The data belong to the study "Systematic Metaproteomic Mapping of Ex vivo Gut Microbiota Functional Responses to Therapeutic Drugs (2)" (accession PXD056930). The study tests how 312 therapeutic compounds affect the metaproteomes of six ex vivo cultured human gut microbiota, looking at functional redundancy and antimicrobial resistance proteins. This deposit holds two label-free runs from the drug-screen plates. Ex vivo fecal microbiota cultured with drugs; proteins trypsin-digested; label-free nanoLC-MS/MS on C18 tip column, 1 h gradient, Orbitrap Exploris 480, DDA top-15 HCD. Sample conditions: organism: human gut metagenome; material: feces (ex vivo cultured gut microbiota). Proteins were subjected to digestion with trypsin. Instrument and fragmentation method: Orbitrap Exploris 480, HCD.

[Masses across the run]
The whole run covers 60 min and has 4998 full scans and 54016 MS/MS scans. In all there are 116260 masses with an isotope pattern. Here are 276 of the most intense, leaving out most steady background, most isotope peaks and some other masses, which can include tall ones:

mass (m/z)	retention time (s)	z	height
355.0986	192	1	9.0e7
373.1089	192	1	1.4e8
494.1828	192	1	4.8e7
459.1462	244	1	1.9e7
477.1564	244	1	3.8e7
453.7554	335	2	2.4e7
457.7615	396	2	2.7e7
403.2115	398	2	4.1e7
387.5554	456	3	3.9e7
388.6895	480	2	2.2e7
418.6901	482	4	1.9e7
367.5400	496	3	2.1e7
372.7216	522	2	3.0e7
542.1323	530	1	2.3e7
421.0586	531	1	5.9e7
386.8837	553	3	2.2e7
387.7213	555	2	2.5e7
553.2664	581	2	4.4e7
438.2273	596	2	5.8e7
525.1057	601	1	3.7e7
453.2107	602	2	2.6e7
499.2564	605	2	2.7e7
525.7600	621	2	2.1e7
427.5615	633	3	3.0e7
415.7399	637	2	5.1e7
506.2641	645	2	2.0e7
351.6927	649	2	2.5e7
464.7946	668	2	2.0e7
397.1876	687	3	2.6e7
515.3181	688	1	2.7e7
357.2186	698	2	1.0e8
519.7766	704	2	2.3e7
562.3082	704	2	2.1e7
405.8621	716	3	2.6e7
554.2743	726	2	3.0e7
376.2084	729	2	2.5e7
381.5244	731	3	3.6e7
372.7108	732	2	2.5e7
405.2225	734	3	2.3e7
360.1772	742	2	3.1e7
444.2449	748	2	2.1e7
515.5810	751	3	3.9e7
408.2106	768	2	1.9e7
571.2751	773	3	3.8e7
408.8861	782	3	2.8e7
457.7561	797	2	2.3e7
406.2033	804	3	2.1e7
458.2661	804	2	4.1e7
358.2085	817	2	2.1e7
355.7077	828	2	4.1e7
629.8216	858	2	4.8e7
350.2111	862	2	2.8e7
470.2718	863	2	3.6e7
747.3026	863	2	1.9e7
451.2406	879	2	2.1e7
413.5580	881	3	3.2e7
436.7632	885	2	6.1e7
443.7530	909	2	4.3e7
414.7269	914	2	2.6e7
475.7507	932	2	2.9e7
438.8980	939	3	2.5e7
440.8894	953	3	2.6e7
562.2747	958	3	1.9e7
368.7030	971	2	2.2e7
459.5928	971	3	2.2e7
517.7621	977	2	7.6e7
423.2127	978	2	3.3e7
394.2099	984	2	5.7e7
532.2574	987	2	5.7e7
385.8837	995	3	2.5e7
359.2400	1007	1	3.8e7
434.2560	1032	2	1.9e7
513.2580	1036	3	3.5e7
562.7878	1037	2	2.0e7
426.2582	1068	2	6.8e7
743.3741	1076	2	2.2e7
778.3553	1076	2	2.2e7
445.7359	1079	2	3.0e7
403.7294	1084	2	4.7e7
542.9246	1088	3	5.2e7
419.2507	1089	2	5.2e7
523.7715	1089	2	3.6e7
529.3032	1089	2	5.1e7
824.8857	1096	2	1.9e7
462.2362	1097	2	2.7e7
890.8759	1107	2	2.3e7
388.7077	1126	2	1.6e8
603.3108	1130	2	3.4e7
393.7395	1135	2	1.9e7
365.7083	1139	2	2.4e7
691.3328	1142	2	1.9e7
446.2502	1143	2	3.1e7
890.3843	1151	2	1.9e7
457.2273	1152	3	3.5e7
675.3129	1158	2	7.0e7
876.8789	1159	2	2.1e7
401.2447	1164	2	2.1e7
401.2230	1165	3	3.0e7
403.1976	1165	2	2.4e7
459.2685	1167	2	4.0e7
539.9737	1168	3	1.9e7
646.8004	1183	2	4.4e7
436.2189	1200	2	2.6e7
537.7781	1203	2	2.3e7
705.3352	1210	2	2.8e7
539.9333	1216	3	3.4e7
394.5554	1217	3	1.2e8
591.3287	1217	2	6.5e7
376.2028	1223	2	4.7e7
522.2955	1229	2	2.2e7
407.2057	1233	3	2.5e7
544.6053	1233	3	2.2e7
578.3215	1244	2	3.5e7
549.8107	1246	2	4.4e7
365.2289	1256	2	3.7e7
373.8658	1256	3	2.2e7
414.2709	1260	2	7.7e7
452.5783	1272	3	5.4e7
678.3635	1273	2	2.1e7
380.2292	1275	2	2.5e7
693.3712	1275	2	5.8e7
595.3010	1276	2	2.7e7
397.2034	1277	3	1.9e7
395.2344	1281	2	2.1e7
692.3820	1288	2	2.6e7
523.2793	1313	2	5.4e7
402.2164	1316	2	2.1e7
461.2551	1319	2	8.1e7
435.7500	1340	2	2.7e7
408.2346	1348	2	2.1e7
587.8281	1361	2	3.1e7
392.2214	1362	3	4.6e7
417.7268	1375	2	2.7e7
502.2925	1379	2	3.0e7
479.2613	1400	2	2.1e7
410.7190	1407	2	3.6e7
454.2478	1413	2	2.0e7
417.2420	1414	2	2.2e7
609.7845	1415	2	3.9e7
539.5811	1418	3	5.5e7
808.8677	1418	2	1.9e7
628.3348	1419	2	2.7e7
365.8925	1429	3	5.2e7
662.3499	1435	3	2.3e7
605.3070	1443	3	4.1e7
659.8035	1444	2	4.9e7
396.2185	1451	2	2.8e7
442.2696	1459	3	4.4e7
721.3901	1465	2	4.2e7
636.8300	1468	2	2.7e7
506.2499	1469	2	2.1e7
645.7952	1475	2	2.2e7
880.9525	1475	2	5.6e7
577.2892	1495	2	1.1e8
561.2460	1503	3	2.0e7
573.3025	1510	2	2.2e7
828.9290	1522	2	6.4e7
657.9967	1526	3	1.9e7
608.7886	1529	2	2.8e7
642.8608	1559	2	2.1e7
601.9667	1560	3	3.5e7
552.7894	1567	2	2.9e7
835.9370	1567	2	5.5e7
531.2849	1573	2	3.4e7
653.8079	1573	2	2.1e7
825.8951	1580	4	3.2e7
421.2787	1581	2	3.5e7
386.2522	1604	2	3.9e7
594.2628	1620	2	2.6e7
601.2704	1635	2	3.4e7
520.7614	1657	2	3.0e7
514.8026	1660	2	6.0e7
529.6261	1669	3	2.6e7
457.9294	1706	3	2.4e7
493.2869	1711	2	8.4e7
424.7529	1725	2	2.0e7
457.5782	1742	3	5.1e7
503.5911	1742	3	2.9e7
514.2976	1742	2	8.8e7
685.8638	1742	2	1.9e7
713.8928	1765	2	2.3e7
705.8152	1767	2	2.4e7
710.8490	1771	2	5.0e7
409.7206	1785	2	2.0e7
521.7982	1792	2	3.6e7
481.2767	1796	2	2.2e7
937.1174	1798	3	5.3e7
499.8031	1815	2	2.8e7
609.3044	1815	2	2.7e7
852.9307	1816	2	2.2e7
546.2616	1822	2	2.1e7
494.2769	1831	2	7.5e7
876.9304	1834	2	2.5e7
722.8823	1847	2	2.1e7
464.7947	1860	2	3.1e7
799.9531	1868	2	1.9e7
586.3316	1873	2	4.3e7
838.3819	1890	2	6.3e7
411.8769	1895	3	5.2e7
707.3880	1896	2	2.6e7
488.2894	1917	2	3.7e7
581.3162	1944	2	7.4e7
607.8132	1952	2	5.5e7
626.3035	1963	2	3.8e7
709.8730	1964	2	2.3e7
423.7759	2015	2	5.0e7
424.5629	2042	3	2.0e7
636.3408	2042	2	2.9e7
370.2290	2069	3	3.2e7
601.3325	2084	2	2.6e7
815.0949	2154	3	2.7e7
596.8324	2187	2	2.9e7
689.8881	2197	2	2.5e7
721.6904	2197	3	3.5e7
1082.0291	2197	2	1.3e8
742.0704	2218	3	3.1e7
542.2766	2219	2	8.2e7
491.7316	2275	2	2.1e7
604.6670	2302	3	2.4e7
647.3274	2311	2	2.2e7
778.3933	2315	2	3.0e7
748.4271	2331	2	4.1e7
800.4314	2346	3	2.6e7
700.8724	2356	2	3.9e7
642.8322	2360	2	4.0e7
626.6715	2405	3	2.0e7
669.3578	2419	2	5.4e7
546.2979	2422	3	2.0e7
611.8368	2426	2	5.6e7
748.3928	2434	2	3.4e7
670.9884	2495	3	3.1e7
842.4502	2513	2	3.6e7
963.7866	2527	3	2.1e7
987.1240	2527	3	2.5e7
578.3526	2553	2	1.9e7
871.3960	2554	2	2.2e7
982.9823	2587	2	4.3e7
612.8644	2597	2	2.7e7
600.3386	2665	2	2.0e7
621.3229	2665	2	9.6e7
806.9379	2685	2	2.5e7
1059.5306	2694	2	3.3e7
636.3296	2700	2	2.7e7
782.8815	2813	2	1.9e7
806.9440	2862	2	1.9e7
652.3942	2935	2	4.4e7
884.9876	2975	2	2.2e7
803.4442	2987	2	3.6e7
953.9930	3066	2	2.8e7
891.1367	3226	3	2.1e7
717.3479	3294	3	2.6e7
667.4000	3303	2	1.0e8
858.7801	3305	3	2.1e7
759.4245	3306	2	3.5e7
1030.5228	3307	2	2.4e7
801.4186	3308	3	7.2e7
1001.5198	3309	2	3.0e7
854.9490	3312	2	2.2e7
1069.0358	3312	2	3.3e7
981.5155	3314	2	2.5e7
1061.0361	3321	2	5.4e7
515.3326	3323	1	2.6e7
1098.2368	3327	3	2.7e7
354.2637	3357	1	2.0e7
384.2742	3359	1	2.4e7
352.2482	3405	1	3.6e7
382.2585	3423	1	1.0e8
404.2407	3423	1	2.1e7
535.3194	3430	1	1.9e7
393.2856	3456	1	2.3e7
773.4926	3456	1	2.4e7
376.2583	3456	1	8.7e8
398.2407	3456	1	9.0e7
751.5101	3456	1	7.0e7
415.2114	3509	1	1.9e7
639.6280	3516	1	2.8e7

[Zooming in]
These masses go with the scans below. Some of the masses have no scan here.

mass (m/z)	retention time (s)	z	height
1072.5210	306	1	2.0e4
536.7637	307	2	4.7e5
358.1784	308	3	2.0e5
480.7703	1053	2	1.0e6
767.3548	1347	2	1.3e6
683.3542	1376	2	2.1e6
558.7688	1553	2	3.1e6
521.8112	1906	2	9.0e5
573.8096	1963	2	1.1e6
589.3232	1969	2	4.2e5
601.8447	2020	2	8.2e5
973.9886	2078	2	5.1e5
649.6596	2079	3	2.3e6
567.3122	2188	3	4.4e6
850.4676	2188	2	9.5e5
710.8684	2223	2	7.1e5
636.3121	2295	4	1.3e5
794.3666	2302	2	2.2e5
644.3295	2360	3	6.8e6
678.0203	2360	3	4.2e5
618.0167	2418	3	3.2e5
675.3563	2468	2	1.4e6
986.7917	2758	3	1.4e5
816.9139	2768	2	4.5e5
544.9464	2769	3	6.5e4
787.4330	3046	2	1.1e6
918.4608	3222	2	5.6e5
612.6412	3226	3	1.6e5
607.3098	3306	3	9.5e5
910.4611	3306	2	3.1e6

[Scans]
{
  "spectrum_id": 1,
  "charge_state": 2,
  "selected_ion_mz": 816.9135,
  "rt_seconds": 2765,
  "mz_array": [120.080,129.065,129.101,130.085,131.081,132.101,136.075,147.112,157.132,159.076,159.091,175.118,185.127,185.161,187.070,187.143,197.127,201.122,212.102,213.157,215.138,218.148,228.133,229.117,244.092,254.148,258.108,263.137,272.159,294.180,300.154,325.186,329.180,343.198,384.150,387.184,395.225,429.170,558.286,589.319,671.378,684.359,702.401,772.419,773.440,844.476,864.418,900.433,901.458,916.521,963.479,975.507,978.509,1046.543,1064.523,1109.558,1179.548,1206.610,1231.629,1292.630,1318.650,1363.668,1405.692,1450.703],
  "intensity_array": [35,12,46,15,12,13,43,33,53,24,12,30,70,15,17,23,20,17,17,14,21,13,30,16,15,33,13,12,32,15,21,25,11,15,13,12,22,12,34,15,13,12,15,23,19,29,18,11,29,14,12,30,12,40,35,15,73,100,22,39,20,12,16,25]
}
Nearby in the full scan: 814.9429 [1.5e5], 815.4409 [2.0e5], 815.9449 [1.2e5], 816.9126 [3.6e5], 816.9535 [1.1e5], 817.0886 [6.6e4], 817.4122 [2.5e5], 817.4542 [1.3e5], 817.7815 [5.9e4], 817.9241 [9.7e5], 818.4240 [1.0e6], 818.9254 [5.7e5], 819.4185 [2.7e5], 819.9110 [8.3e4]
Shortlist:
  AGVSSGQAMAAIEEIAK (confidence 99%)
Ions assigned: y1 147.11; y2 218.15; y5 589.32; y6 702.40; y7 773.44; y8 844.48; y9 975.51; y10 1046.54; y12 1231.63; y13 1318.65; y14 1405.69; b2 129.07; b3 228.13; y1-H2O 129.10; y1-NH3 130.09; y2-NH3 201.12

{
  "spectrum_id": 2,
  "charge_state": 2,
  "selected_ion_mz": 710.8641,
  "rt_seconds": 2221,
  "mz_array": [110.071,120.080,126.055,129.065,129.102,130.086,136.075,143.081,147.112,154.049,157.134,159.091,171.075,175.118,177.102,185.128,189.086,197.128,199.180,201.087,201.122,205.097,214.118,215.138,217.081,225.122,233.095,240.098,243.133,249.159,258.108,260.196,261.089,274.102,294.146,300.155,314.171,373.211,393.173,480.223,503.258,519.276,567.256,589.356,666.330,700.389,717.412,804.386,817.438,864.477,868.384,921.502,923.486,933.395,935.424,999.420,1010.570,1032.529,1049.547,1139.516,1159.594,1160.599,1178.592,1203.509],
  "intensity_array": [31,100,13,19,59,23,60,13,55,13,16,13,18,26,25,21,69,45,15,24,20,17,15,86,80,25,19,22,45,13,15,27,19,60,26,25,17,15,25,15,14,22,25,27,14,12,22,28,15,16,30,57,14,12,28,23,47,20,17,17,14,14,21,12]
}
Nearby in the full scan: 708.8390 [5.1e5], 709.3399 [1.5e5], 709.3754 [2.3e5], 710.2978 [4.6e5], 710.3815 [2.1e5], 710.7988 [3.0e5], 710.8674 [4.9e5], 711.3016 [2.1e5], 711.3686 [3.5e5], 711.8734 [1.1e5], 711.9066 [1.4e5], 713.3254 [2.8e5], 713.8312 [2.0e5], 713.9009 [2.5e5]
Shortlist:
  ELEQGFQSLELK (confidence 90%)
Ions assigned: y1 147.11; y2 260.20; y5 589.36; y6 717.41; y7 864.48; y8 921.50; y9 1049.55; y10 1178.59; b2 243.13; y1-H2O 129.10; y1-NH3 130.09; y6-NH3 700.39; y9-NH3 1032.53; y10-H2O 1160.60; b2-H2O 225.12; a2 215.14; imm(F) 120.08
Looks chimeric with: SEGFMSDVSWM(+15.99)K (2+), giving b2 217.08; b3 274.10; y2 294.15; y3 480.22; y4 567.26; y7 868.38; y8 999.42; y10 1203.51

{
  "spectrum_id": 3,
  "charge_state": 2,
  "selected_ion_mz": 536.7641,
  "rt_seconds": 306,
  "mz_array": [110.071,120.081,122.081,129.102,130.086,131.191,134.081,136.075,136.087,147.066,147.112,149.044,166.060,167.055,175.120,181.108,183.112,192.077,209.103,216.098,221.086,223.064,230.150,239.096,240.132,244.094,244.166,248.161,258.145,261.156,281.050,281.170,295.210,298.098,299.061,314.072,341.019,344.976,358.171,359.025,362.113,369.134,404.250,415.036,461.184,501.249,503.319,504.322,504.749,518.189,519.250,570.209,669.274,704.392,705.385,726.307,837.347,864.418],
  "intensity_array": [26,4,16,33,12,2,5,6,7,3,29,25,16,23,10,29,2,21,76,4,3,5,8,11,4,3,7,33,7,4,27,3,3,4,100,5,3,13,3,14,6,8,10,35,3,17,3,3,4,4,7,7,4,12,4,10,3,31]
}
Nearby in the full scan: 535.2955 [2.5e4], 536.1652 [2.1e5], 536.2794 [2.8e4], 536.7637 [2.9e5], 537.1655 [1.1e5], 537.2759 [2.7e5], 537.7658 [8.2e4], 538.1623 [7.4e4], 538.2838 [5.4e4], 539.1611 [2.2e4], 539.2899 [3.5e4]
Shortlist:
  AHC(+57.02)SNVGVTK (confidence 99%)
Ions assigned: y1 147.11; y2 248.16; y4 404.25; y5 503.32; y7 704.39; y8 864.42; y9++ 501.25; b2 209.10; b3 369.13; b5 570.21; b6 669.27; b7 726.31; y1-H2O 129.10; y1-NH3 130.09; y2-H2O 230.15; a2 181.11; int. GVT-H2O 240.13; int. GVT 258.15; int. HC(+57.02) 298.10; int. SNVG 358.17; int. C(+57.02)SN 362.11; int. C(+57.02)SNV 461.18; imm(H) 110.07

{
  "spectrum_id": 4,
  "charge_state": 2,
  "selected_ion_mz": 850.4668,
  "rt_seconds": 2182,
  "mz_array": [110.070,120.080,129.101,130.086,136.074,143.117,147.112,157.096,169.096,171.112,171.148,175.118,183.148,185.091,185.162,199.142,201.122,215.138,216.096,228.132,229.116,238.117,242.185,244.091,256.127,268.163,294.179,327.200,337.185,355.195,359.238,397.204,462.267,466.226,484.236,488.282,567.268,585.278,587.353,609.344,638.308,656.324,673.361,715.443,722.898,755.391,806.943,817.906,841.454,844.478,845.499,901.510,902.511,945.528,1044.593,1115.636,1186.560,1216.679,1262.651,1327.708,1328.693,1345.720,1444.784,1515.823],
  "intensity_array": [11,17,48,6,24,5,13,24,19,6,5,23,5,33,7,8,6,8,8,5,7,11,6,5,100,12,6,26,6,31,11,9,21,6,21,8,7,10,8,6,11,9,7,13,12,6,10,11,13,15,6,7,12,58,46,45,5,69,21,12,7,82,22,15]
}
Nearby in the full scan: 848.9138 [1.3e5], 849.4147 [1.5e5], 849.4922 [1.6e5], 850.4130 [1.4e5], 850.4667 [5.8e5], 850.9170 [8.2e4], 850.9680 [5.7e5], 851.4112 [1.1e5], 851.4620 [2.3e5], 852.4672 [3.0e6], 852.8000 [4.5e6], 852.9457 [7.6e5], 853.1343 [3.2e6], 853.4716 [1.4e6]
Shortlist:
  SPAVETAVTEKVEALR (confidence 99%)
Ions assigned: y1 175.12; y3 359.24; y4 488.28; y5 587.35; y6 715.44; y7 844.48; y8 945.53; y9 1044.59; y10 1115.64; y11 1216.68; y12 1345.72; y12++ 673.36; y13 1444.78; y13++ 722.90; y14 1515.82; y15++ 806.94; b2 185.09; b3 256.13; b4 355.20; b5 484.24; b6 585.28; b7 656.32; b8 755.39; y12-H2O 1327.71; y12-NH3 1328.69; b3-H2O 238.12; b4-H2O 337.19; b5-H2O 466.23; b6-H2O 567.27; b7-H2O 638.31; a2 157.10; a3 228.13; a4 327.20; precursor-H2O++ 841.45; int. AV-CO 143.12; int. PA 169.10; int. AV 171.11; int. VT 201.12; int. VE 229.12; int. PAV 268.16; int. PAVE 397.20

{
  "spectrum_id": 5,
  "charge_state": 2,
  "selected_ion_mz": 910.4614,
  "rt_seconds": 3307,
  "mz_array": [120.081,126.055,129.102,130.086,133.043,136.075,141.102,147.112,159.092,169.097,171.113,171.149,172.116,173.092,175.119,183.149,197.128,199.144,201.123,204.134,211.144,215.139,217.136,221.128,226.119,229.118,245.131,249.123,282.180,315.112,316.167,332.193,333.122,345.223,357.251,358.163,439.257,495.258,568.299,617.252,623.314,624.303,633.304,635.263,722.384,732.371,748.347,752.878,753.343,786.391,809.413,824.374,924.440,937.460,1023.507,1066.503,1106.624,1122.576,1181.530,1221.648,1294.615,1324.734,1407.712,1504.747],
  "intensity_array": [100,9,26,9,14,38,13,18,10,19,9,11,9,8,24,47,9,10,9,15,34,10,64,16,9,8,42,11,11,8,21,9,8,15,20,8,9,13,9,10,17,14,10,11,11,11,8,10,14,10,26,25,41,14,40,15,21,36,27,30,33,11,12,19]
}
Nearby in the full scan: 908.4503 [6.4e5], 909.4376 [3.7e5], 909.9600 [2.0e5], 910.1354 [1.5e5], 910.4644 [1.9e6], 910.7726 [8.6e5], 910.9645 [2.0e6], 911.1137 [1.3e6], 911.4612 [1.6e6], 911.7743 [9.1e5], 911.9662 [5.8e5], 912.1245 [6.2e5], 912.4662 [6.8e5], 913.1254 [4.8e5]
Shortlist:
  MIAPILDEIAEEYQGK (confidence 99%)
Ions assigned: y1 147.11; y2 204.13; y3 332.19; y4 495.26; y5 624.30; y6 753.34; y7 824.37; y8 937.46; y9 1066.50; y10 1181.53; y11 1294.62; y12 1407.71; y13 1504.75; y13++ 752.88; b2 245.13; b3 316.17; y1-H2O 129.10; y1-NH3 130.09; a2 217.14; int. IAP 282.18; int. LDE 358.16; int. PILD 439.26; int. PILDE 568.30; imm(Y) 136.08

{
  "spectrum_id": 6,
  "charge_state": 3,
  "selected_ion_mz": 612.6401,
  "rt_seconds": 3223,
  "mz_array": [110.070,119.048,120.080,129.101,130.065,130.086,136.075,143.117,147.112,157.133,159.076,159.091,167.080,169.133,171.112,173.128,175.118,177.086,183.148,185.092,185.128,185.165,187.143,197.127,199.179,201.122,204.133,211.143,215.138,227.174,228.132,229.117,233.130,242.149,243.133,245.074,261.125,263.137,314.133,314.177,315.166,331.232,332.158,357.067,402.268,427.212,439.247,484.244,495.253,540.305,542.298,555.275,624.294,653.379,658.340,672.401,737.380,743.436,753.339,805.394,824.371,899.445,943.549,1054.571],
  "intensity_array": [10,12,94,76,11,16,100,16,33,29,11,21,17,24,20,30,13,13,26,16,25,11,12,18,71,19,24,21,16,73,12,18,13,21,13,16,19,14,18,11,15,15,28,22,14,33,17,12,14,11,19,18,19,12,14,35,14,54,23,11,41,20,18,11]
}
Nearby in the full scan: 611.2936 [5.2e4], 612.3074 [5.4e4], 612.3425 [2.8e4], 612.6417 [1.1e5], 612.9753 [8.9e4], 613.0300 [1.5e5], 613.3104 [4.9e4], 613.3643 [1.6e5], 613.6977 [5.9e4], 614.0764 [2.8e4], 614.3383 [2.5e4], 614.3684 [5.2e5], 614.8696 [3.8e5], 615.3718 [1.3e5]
Against scan 5, this peptide measures about 15.99 Da heavier. Shared peaks include scan 5's y1, y2, y4, y5, y6 and y7. Moved by the same mass: that scan's b2 to 261.13, b3 to 332.16.
Shortlist:
  M(+15.99)IAPILDEIAEEYQGK (confidence 99%)
Ions assigned: y1 147.11; y2 204.13; y4 495.25; y5 624.29; y6 753.34; y7 824.37; b2 261.13; b3 332.16; b5 542.30; b8 899.45; y1-H2O 129.10; y1-NH3 130.09; y3-H2O 314.18; y3-NH3 315.17; b2-CH4SO 197.13; a2 233.13; imm(Y) 136.08

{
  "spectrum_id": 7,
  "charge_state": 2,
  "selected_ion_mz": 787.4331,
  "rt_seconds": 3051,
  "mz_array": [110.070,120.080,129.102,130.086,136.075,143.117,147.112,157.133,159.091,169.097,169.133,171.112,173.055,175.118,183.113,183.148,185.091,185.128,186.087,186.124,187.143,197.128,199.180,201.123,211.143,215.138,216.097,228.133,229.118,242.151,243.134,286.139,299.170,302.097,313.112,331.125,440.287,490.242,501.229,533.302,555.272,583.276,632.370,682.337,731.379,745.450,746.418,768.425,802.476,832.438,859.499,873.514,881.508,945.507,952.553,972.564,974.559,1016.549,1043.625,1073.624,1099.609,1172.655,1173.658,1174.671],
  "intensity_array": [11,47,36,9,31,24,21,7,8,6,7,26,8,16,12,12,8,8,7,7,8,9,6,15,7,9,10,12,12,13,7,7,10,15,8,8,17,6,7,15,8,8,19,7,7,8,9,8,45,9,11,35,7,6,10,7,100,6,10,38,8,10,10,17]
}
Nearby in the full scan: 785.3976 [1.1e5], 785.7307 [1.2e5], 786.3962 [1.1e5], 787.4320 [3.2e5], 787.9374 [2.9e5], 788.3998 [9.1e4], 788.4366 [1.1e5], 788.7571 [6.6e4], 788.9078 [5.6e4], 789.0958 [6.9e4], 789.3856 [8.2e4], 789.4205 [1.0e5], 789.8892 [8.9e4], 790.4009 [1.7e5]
Shortlist:
  GLDNTVTAGIVSALSR (confidence 99%)
Ions assigned: y1 175.12; y5 533.30; y6 632.37; y7 745.45; y8 802.48; y9 873.51; y10 974.56; y11 1073.62; y12 1174.67; b2 171.11; b3 286.14; b5 501.23; b6-NH3 583.28; a2 143.12; int. AGI 242.15; int. DNT-H2O 313.11; int. DNT 331.13

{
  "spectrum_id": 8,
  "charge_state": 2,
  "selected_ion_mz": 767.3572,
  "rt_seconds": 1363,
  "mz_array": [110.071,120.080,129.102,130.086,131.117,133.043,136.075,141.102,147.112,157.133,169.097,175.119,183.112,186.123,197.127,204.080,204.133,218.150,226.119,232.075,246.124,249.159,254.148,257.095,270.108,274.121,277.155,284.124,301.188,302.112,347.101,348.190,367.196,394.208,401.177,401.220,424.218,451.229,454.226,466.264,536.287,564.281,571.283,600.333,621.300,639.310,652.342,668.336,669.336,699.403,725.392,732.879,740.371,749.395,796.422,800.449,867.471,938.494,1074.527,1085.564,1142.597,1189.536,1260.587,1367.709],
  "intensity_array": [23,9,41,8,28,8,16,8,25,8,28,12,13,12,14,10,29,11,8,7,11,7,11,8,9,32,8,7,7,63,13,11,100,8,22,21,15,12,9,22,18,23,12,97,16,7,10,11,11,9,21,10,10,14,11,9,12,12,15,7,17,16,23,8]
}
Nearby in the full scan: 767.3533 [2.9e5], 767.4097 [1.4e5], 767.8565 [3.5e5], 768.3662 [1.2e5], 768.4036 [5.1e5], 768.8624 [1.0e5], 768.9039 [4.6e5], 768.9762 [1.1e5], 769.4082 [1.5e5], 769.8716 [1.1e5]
Shortlist:
  IC(+57.02)ADGGC(+57.02)TVPGDIAK (confidence 99%)
Ions assigned: y1 147.11; y2 218.15; y6 600.33; y7 699.40; y8 800.45; y11 1074.53; y12 1189.54; y13 1260.59; b2 274.12; y1-H2O 129.10; y1-NH3 130.09; a2 246.12; int. VPG 254.15; int. PGD 270.11; int. C(+57.02)AD 347.10; int. PGDIA 454.23; imm(C(cam)) 133.04

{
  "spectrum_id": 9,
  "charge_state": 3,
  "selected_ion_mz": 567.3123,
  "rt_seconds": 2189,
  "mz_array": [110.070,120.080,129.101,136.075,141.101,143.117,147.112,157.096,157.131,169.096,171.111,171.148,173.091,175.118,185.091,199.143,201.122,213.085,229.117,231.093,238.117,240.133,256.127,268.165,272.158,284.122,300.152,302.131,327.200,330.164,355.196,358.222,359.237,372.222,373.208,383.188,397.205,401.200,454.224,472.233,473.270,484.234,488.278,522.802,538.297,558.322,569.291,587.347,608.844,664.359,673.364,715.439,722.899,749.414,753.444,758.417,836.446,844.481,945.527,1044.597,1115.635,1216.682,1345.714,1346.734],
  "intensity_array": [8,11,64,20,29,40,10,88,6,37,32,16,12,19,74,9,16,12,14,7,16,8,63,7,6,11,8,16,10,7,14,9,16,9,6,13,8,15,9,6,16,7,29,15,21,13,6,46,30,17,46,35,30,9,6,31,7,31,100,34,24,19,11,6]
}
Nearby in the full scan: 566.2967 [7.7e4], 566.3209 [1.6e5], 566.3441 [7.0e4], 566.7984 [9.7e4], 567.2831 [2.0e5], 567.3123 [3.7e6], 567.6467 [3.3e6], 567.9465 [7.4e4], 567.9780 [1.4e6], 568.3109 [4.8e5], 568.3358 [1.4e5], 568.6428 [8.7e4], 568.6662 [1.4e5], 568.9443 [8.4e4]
Same neutral mass as scan 4, at another charge and at about the same time. The peaks in common include scan 4's y7, y8, y9, y10, y11, y12, y12++ and y13++.
Shortlist:
  SPAVETAVTEKVEALR (confidence 99%)
Ions assigned: y1 175.12; y3 359.24; y4 488.28; y5 587.35; y6 715.44; y6++ 358.22; y7 844.48; y8 945.53; y8++ 473.27; y9 1044.60; y9++ 522.80; y10 1115.64; y10++ 558.32; y11 1216.68; y11++ 608.84; y12 1345.71; y12++ 673.36; y13++ 722.90; y14++ 758.42; y15+++ 538.30; b2 185.09; b3 256.13; b4 355.20; b5 484.23; y12-H2O++ 664.36; y14-H2O++ 749.41; b3-H2O 238.12; a2 157.10; a4 327.20; int. PA-CO 141.10; int. AV-CO 143.12; int. PA 169.10; int. AV 171.11; int. TA 173.09; int. VT 201.12; int. VE 229.12; int. PAV 268.17; int. TAV 272.16; int. ETA-H2O 284.12; int. AVE 300.15; int. ETA 302.13; int. VET 330.16; int. TAVT 373.21; int. PAVE 397.21; int. AVET 401.20; int. PAVETA 569.29

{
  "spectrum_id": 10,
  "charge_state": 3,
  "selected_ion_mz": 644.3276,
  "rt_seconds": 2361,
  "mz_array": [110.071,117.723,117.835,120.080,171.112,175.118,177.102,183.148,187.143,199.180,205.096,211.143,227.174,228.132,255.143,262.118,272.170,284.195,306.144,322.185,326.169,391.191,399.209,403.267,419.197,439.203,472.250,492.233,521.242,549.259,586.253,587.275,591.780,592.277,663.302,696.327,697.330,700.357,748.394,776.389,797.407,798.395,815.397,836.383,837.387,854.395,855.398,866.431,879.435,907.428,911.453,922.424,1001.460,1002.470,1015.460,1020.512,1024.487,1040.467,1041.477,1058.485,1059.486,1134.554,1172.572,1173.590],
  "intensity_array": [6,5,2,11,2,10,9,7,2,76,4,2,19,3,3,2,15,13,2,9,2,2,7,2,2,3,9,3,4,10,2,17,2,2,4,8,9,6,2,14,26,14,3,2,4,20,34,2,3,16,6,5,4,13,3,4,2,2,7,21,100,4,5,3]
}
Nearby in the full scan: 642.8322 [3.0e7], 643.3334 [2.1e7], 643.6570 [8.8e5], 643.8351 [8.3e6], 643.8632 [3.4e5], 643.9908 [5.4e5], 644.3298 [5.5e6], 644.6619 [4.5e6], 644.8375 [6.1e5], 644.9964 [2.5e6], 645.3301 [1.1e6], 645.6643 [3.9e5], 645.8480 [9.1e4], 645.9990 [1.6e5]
Shortlist:
  ALHPDELMINPIDAEPR (confidence 99%)
Ions assigned: y1 175.12; y2 272.17; y4 472.25; y5 587.28; y6 700.36; y7 797.41; y7++ 399.21; y8 911.45; b3 322.19; b6 663.30; b7 776.39; b8 907.43; b9 1020.51; b10 1134.55; y2-NH3 255.14; a7 748.39; a8 879.44; int. PID 326.17; int. PDELM 586.25; imm(H) 110.07
Looks chimeric with: LIGFGTFGTSER (2+), giving b2 227.17; b3 284.20; y3 391.19; y5 549.26; y6 696.33; y8 854.40; y9 1001.46; y10 1058.49

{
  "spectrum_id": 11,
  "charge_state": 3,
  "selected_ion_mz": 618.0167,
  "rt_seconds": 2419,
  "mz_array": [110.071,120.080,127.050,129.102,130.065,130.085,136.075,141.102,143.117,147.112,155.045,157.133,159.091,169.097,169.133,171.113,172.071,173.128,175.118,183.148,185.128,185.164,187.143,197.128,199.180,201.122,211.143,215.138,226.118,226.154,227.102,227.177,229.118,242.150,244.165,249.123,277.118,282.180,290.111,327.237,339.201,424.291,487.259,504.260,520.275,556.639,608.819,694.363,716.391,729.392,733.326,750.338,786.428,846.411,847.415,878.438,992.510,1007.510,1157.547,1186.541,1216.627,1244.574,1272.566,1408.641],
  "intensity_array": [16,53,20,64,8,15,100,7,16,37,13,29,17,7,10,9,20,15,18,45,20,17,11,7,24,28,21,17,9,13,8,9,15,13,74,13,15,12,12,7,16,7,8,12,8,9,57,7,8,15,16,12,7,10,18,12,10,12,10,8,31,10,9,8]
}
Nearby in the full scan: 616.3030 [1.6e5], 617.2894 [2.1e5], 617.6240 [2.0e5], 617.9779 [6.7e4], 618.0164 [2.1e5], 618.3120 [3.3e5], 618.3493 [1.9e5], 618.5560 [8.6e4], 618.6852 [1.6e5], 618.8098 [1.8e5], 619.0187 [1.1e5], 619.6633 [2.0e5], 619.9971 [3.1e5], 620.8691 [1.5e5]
Shortlist:
  IAPLAGIPGAIKDNIC(+57.02)TK (confidence 90%)
Ions assigned: y1 147.11; y6 750.34; y7 878.44; y11 1216.63; y11++ 608.82; y14++ 729.39; y16+++ 556.64; b2 185.13; b3 282.18; y1-H2O 129.10; y1-NH3 130.09; y8-H2O++ 487.26; a2 157.13; int. PGA 226.12; int. LAG 242.15; int. PLAG 339.20

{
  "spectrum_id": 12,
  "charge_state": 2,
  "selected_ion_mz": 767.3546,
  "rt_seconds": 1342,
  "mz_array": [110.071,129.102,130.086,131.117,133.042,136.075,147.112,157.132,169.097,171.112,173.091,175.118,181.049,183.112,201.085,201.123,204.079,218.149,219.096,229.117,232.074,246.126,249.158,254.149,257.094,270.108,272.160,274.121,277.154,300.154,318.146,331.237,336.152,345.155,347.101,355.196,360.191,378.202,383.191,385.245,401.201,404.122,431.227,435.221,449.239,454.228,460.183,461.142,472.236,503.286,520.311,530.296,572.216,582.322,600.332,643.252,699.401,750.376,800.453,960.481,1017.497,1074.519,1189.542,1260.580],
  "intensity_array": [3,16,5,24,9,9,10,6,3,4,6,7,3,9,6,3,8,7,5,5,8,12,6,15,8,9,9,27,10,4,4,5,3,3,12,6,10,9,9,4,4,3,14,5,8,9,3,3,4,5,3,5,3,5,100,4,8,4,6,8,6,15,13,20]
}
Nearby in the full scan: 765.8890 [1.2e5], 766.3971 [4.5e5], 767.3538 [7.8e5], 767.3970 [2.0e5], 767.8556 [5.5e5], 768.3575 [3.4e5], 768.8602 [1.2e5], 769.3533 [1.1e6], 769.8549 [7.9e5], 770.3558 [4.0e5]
The same precursor as scan 8 and at about the same time. Recurring here: that scan's y1, y2, y6, y7, y8, y11, y12 and y13.
Shortlist:
  IC(+57.02)ADGGC(+57.02)TVPGDIAK (confidence 99%)
Ions assigned: y1 147.11; y2 218.15; y3 331.24; y5 503.29; y6 600.33; y7 699.40; y8 800.45; y9 960.48; y10 1017.50; y11 1074.52; y12 1189.54; y13 1260.58; b2 274.12; b3 345.16; b4 460.18; y1-H2O 129.10; y1-NH3 130.09; y2-NH3 201.12; y6-H2O 582.32; a2 246.13; int. C(+57.02)A-CO 204.08; int. DI 229.12; int. C(+57.02)A 232.07; int. VPG 254.15; int. PGD 270.11; int. DIA 300.15; int. C(+57.02)AD 347.10; int. TVPG 355.20; int. PGDI 383.19; int. C(+57.02)ADG 404.12; int. PGDIA 454.23; imm(C(cam)) 133.04

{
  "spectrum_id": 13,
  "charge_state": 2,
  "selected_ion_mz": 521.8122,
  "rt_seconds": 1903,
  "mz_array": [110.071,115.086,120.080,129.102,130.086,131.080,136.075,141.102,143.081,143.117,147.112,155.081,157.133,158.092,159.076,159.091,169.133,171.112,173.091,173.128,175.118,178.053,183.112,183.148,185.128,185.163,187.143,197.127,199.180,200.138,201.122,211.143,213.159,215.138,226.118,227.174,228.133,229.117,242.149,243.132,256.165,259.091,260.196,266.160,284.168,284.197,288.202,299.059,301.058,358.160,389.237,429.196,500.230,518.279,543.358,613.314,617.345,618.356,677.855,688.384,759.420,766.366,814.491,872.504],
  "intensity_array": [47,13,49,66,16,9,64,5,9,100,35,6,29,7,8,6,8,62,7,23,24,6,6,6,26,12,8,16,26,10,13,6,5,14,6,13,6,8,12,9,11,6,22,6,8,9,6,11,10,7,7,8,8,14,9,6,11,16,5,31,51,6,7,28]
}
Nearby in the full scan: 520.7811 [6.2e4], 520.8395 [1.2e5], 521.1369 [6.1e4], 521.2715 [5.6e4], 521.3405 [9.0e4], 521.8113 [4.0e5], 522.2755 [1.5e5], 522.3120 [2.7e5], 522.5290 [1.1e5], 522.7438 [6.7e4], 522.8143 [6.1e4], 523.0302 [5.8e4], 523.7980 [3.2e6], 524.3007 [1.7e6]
Shortlist:
  AVIAAVEELK (confidence 99%)
Ions assigned: y1 147.11; y2 260.20; y3 389.24; y4 518.28; y5 617.35; y6 688.38; y7 759.42; y8 872.50; b2 171.11; b3 284.20; y1-H2O 129.10; y1-NH3 130.09; a2 143.12; int. AAV 242.15; int. IAA 256.17; int. VEE 358.16; int. AVEE 429.20

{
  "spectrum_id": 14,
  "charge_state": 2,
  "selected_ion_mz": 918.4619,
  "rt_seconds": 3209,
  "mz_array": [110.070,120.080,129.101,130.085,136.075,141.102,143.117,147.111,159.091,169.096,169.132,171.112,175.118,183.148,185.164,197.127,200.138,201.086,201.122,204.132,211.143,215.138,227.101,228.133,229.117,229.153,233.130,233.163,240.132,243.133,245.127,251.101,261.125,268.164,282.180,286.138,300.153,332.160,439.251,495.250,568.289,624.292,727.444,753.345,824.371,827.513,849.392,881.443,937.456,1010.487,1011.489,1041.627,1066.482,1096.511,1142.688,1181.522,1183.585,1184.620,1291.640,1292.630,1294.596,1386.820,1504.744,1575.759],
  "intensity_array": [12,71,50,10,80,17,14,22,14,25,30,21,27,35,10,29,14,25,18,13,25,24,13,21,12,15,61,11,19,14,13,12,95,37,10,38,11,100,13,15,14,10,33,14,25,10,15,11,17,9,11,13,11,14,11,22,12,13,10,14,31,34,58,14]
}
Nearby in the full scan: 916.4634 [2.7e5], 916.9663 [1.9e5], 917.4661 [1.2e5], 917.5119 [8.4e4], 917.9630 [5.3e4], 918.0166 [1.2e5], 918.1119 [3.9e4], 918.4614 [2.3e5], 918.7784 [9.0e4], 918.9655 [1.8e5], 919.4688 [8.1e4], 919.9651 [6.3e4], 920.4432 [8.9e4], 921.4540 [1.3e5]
The same neutral mass as scan 6, in a different charge state and at about the same time. Shared peaks include scan 6's b2, b3, y1, y2, y4, y5, y6 and y7.
Shortlist:
  M(+15.99)IAPILDEIAEEYQGK (confidence 99%)
Ions assigned: y1 147.11; y2 204.13; y4 495.25; y5 624.29; y6 753.35; y7 824.37; y8 937.46; y9 1066.48; y10 1181.52; y11 1294.60; y13 1504.74; y14 1575.76; b2 261.13; b3 332.16; y1-H2O 129.10; y1-NH3 130.09; b2-CH4SO 197.13; b3-CH4SO 268.16; b8-H2O 881.44; a2 233.13; int. IAP 282.18; int. PILD 439.25; int. PILDE 568.29; imm(Y) 136.08

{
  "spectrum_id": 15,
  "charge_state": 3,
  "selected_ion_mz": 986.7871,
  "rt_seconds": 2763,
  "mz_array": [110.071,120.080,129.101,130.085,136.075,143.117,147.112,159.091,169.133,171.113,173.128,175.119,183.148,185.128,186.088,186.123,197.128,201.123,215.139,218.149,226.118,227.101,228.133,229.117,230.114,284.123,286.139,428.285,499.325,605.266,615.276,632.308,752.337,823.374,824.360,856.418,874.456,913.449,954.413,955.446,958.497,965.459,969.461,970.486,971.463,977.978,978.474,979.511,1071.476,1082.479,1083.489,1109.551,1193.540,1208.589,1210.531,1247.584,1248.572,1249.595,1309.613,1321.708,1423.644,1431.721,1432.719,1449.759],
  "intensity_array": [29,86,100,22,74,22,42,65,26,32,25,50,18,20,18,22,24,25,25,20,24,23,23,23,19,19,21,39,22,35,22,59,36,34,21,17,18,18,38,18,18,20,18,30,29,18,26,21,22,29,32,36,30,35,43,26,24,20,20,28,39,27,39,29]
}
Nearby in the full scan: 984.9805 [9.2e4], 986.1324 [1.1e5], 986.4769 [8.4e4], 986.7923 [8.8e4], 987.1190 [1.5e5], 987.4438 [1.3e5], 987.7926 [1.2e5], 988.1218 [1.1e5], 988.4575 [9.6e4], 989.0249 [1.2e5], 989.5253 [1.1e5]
Shortlist:
  KM(+15.99)NEIPYEWGTAVNVQQMAFGNSGDR (confidence 90%)
Ions assigned: y1 175.12; y6 605.27; y7 752.34; y8 823.37; y9 954.41; y10 1082.48; y11 1210.53; y12 1309.61; y13 1423.64; y18++ 969.46; b5 632.31; b5-NH3 615.28; precursor-CH4SO+++ 965.46; int. GTA 230.11; imm(F) 120.08; imm(Y) 136.08; imm(W) 159.09; y10 M+1 1083.49

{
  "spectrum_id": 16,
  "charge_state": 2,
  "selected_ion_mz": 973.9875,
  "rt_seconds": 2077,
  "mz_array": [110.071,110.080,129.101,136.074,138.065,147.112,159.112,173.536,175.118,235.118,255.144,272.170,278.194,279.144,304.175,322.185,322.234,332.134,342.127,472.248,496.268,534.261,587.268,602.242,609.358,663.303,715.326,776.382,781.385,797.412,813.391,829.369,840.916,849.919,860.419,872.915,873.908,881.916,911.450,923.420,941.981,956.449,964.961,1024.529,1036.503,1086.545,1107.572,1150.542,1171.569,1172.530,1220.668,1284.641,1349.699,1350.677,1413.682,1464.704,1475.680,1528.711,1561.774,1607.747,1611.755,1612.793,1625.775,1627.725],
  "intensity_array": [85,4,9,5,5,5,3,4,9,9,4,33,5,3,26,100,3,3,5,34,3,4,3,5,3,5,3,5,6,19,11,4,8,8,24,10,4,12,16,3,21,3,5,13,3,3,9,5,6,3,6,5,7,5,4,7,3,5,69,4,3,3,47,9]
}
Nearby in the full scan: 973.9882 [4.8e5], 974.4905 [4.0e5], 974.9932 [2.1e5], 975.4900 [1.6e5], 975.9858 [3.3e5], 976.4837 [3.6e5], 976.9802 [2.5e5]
Compared with scan 10, the neutral mass is about 16.00 Da heavier. The peaks in common include that scan's b6, b7, y1, y2, y4, y5, y7 and y8. Shifted by that mass: that scan's b8 to 923.42, b9 to 1036.50, b10 to 1150.54.
Shortlist:
  ALHPDELM(+15.99)INPIDAEPR (confidence 99%)
Ions assigned: y1 175.12; y2 272.17; y4 472.25; y5 587.27; y7 797.41; y8 911.45; y9 1024.53; y10 1171.57; y11 1284.64; y12 1413.68; y13 1528.71; y14 1625.78; y14++ 813.39; y15++ 881.92; b3 322.19; b5 534.26; b6 663.30; b7 776.38; b8 923.42; b9 1036.50; b10 1150.54; b13 1475.68; y2-NH3 255.14; y10-CH4SO 1107.57; y12-CH4SO 1349.70; y14-CH4SO 1561.77; y14-H2O 1607.75; y14-CH4SO++ 781.39; y15-CH4SO++ 849.92; y15-H2O++ 872.92; b3-H2O 304.18; b10-CH4SO 1086.55; precursor-CH4SO++ 941.98; precursor-H2O++ 964.96; int. HP 235.12; int. PDE 342.13; int. PDELM(+15.99) 602.24; int. PDELM(+15.99)I 715.33; imm(H) 110.07

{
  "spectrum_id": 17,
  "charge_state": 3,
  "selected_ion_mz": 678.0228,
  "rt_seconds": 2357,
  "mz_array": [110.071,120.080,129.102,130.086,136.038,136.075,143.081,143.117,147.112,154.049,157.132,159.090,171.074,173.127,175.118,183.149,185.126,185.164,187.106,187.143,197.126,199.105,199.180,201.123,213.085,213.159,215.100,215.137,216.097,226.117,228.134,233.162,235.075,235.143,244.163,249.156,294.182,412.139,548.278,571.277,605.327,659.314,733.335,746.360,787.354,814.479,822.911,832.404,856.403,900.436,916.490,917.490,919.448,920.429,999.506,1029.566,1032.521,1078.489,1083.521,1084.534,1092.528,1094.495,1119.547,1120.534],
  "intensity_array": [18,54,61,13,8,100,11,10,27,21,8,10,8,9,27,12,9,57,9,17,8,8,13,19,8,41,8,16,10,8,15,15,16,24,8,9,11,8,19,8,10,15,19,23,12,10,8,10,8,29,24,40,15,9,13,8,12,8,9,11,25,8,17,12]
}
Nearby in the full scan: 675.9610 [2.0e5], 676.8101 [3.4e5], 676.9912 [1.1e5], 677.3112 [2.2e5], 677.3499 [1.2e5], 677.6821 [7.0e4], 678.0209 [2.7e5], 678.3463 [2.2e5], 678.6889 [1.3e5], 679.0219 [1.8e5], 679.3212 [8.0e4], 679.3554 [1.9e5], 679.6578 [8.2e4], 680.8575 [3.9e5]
Shortlist: no reliable match

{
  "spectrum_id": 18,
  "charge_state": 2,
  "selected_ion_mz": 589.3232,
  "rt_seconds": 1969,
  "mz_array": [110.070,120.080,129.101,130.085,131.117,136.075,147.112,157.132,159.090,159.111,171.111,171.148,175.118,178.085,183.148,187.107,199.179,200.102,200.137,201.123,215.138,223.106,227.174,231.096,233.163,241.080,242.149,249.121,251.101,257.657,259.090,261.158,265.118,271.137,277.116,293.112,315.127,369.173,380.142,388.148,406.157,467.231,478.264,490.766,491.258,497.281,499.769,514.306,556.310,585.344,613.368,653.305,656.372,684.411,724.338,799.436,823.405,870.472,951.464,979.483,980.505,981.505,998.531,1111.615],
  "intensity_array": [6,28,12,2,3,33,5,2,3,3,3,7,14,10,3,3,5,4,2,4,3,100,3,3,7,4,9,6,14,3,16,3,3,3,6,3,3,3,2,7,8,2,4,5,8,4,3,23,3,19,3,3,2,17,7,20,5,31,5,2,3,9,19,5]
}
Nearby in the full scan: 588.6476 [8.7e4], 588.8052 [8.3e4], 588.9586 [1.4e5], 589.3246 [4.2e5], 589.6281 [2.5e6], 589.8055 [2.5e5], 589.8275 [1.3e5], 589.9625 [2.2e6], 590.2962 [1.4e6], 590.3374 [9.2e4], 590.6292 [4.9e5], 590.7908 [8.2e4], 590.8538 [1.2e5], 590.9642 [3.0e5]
Shortlist:
  ILQVASMYPR (confidence 75%)
Ions assigned: y1 175.12; y5 653.31; y6 724.34; y7 823.41; y8 951.46; b2 227.17; y8-H2O++ 467.23; a2 199.18; imm(Y) 136.08
Looks chimeric with: SYEEFLQADVAPNKR (3+), giving b2 251.10; b3 380.14; y4 514.31; y5 585.34; y6 684.41; y7 799.44; y8 870.47; y9 998.53; y10 1111.62

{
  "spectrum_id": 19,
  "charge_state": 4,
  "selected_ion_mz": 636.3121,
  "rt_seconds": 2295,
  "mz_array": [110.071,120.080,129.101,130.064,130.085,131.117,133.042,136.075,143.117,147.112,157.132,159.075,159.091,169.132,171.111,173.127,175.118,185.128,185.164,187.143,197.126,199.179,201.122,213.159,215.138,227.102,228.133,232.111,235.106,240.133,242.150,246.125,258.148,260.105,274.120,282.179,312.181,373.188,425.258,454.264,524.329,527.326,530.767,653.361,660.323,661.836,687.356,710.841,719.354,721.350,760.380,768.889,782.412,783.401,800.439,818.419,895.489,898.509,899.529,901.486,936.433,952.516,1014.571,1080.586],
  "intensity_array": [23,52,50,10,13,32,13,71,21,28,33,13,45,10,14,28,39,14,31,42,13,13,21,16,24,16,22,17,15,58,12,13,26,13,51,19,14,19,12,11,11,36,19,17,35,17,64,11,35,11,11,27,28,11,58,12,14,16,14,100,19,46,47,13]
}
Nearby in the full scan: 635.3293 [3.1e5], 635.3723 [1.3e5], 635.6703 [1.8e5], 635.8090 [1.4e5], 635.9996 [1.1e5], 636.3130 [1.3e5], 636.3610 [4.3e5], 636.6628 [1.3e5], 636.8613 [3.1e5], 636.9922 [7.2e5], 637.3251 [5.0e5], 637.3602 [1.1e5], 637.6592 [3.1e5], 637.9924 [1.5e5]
Shortlist: no reliable match

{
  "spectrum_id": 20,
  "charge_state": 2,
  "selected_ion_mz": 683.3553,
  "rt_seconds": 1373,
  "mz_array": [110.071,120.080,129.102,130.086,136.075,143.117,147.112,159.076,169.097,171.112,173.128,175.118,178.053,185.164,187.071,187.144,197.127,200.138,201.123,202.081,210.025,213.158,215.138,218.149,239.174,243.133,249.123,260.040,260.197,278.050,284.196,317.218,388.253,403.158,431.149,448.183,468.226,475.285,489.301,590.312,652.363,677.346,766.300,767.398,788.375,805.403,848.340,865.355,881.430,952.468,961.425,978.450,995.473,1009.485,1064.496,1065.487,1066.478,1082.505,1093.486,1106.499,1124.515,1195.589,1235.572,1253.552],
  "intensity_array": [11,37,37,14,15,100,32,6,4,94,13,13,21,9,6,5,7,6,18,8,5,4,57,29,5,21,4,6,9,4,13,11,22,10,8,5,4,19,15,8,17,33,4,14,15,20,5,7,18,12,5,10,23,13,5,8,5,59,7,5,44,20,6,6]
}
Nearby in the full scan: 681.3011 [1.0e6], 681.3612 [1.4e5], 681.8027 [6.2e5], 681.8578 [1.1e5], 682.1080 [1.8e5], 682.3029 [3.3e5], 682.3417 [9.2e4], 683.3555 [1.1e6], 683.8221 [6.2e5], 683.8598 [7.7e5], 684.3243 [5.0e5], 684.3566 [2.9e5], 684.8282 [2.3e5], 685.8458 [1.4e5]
Shortlist:
  AVLSNNDYTAVAK (confidence 99%)
Ions assigned: y1 147.11; y2 218.15; y3 317.22; y4 388.25; y5 489.30; y6 652.36; y7 767.40; y8 881.43; y9 995.47; y10 1082.51; y11 1195.59; b2 171.11; b3 284.20; b9 978.45; y1-H2O 129.10; y1-NH3 130.09; y2-H2O 200.14; y2-NH3 201.12; y10-H2O 1064.50; y10-NH3 1065.49; b9-NH3 961.43; a2 143.12; int. VL-CO 185.16; int. SN 202.08; int. VL 213.16; int. SNND 431.15; imm(Y) 136.08
Looks chimeric with: LENGFQSDSGALK (2+), giving b2 243.13; y2 260.20; y5 475.29; y6 590.31; y7 677.35; y8 805.40; y9 952.47; y10 1009.49

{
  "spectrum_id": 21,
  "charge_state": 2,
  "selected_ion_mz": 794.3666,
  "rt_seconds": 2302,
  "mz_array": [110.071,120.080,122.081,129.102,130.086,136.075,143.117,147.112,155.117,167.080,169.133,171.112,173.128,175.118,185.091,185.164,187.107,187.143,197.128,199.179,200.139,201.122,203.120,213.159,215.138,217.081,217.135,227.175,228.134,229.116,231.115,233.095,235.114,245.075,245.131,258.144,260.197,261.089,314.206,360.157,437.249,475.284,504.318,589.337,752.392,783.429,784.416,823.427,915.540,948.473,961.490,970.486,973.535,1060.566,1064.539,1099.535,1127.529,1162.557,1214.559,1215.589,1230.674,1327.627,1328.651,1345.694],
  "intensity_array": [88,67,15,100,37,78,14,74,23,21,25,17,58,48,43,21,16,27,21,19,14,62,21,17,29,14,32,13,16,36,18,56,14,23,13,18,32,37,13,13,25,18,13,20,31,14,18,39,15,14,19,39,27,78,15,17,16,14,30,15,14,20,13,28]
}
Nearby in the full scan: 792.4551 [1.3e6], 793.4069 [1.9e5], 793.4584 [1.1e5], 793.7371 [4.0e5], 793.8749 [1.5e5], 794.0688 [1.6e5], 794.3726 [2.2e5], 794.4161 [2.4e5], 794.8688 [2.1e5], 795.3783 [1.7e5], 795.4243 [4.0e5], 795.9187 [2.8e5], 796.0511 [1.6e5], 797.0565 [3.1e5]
Shortlist:
  EMLDEFAYNSQLK (confidence 90%)
Ions assigned: y1 147.11; y2 260.20; y4 475.28; y5 589.34; y6 752.39; y7 823.43; y8 970.49; y9 1099.54; y10 1214.56; y11 1327.63; b2 261.09; y1-H2O 129.10; y1-NH3 130.09; a2 233.10; int. MLD 360.16; imm(F) 120.08; imm(Y) 136.08

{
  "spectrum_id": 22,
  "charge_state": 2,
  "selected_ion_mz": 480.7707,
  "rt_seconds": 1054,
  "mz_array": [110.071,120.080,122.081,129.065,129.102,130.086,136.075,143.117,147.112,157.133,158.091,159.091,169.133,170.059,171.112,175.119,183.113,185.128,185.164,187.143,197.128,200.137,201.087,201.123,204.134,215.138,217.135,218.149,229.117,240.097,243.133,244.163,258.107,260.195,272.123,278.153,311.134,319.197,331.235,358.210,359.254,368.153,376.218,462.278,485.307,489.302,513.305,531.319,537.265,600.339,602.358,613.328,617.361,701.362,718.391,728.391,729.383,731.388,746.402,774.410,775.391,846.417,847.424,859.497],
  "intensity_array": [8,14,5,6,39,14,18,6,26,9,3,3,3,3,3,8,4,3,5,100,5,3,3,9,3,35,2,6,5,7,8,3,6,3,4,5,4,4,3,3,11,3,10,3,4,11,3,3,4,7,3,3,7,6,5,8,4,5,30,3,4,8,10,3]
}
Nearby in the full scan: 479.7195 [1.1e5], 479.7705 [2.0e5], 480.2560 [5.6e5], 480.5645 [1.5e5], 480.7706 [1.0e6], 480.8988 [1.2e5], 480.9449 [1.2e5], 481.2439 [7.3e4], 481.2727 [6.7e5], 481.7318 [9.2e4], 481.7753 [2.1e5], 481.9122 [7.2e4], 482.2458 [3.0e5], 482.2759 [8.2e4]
Shortlist:
  TLEQLGTAK (confidence 99%)
Ions assigned: y1 147.11; y2 218.15; y3 319.20; y4 376.22; y5 489.30; y6 617.36; y7 746.40; b2 215.14; y1-H2O 129.10; y1-NH3 130.09; y2-H2O 200.14; y2-NH3 201.12; y4-H2O 358.21; y6-NH3 600.34; y7-H2O 728.39; y7-NH3 729.38; b2-H2O 197.13; a2 187.14; int. LG-CO 143.12; int. LG 171.11; int. EQ-H2O 240.10; int. LE 243.13; int. EQ 258.11

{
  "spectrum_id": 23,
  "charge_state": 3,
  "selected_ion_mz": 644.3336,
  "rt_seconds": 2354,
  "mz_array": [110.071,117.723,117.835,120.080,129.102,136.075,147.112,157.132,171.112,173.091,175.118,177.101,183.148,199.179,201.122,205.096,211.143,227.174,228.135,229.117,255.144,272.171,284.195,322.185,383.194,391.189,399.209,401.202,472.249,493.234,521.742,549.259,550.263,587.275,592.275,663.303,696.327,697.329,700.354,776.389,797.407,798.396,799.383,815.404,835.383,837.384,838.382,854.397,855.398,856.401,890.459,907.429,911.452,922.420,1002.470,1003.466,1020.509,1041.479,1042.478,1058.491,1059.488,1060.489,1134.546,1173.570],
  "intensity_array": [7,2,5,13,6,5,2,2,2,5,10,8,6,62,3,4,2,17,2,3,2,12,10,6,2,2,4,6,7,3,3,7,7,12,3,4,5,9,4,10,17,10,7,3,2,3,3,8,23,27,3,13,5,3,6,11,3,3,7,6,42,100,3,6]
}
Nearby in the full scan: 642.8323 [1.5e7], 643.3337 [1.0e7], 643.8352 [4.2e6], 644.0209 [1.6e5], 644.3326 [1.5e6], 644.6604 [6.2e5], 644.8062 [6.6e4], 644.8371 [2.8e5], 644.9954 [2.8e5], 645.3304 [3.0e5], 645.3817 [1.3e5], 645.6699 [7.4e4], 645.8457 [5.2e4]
Same precursor as scan 10 and at about the same time. Recurring here: that scan's y1, y2, y4, y5, y6, y7, y7++ and y8.
Shortlist:
  ALHPDELMINPIDAEPR (confidence 90%)
Ions assigned: y1 175.12; y2 272.17; y4 472.25; y5 587.28; y6 700.35; y7 797.41; y7++ 399.21; y8 911.45; b3 322.19; b6 663.30; b7 776.39; b8 907.43; b9 1020.51; b10 1134.55; y2-NH3 255.14; a2 157.13; imm(H) 110.07
Looks chimeric with: LIGFGTFGTSER (2+), giving b2 227.17; b3 284.20; y3 391.19; y5 549.26; y6 696.33; y8 854.40; y10 1058.49

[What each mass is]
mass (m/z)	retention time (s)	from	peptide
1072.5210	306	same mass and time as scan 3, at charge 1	AHC(+57.02)SNVGVTK
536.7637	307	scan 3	AHC(+57.02)SNVGVTK
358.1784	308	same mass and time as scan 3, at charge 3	AHC(+57.02)SNVGVTK
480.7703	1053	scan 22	TLEQLGTAK
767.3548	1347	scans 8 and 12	IC(+57.02)ADGGC(+57.02)TVPGDIAK
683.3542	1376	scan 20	AVLSNNDYTAVAK
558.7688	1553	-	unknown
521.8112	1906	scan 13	AVIAAVEELK
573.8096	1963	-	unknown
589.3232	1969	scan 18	ILQVASMYPR (uncertain)
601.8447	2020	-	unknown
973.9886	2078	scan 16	ALHPDELM(+15.99)INPIDAEPR
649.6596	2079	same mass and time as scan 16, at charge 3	ALHPDELM(+15.99)INPIDAEPR
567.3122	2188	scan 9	SPAVETAVTEKVEALR
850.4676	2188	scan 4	SPAVETAVTEKVEALR
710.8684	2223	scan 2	ELEQGFQSLELK
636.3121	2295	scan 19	unknown
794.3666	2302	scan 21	EMLDEFAYNSQLK
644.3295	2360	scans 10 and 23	ALHPDELMINPIDAEPR
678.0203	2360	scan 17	unknown
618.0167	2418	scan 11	IAPLAGIPGAIKDNIC(+57.02)TK
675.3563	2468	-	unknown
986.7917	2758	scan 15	KM(+15.99)NEIPYEWGTAVNVQQMAFGNSGDR
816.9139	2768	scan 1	AGVSSGQAMAAIEEIAK
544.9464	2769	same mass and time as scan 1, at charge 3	AGVSSGQAMAAIEEIAK
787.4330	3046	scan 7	GLDNTVTAGIVSALSR
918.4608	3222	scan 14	M(+15.99)IAPILDEIAEEYQGK
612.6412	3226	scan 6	M(+15.99)IAPILDEIAEEYQGK
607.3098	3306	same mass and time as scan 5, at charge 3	MIAPILDEIAEEYQGK
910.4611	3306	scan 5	MIAPILDEIAEEYQGK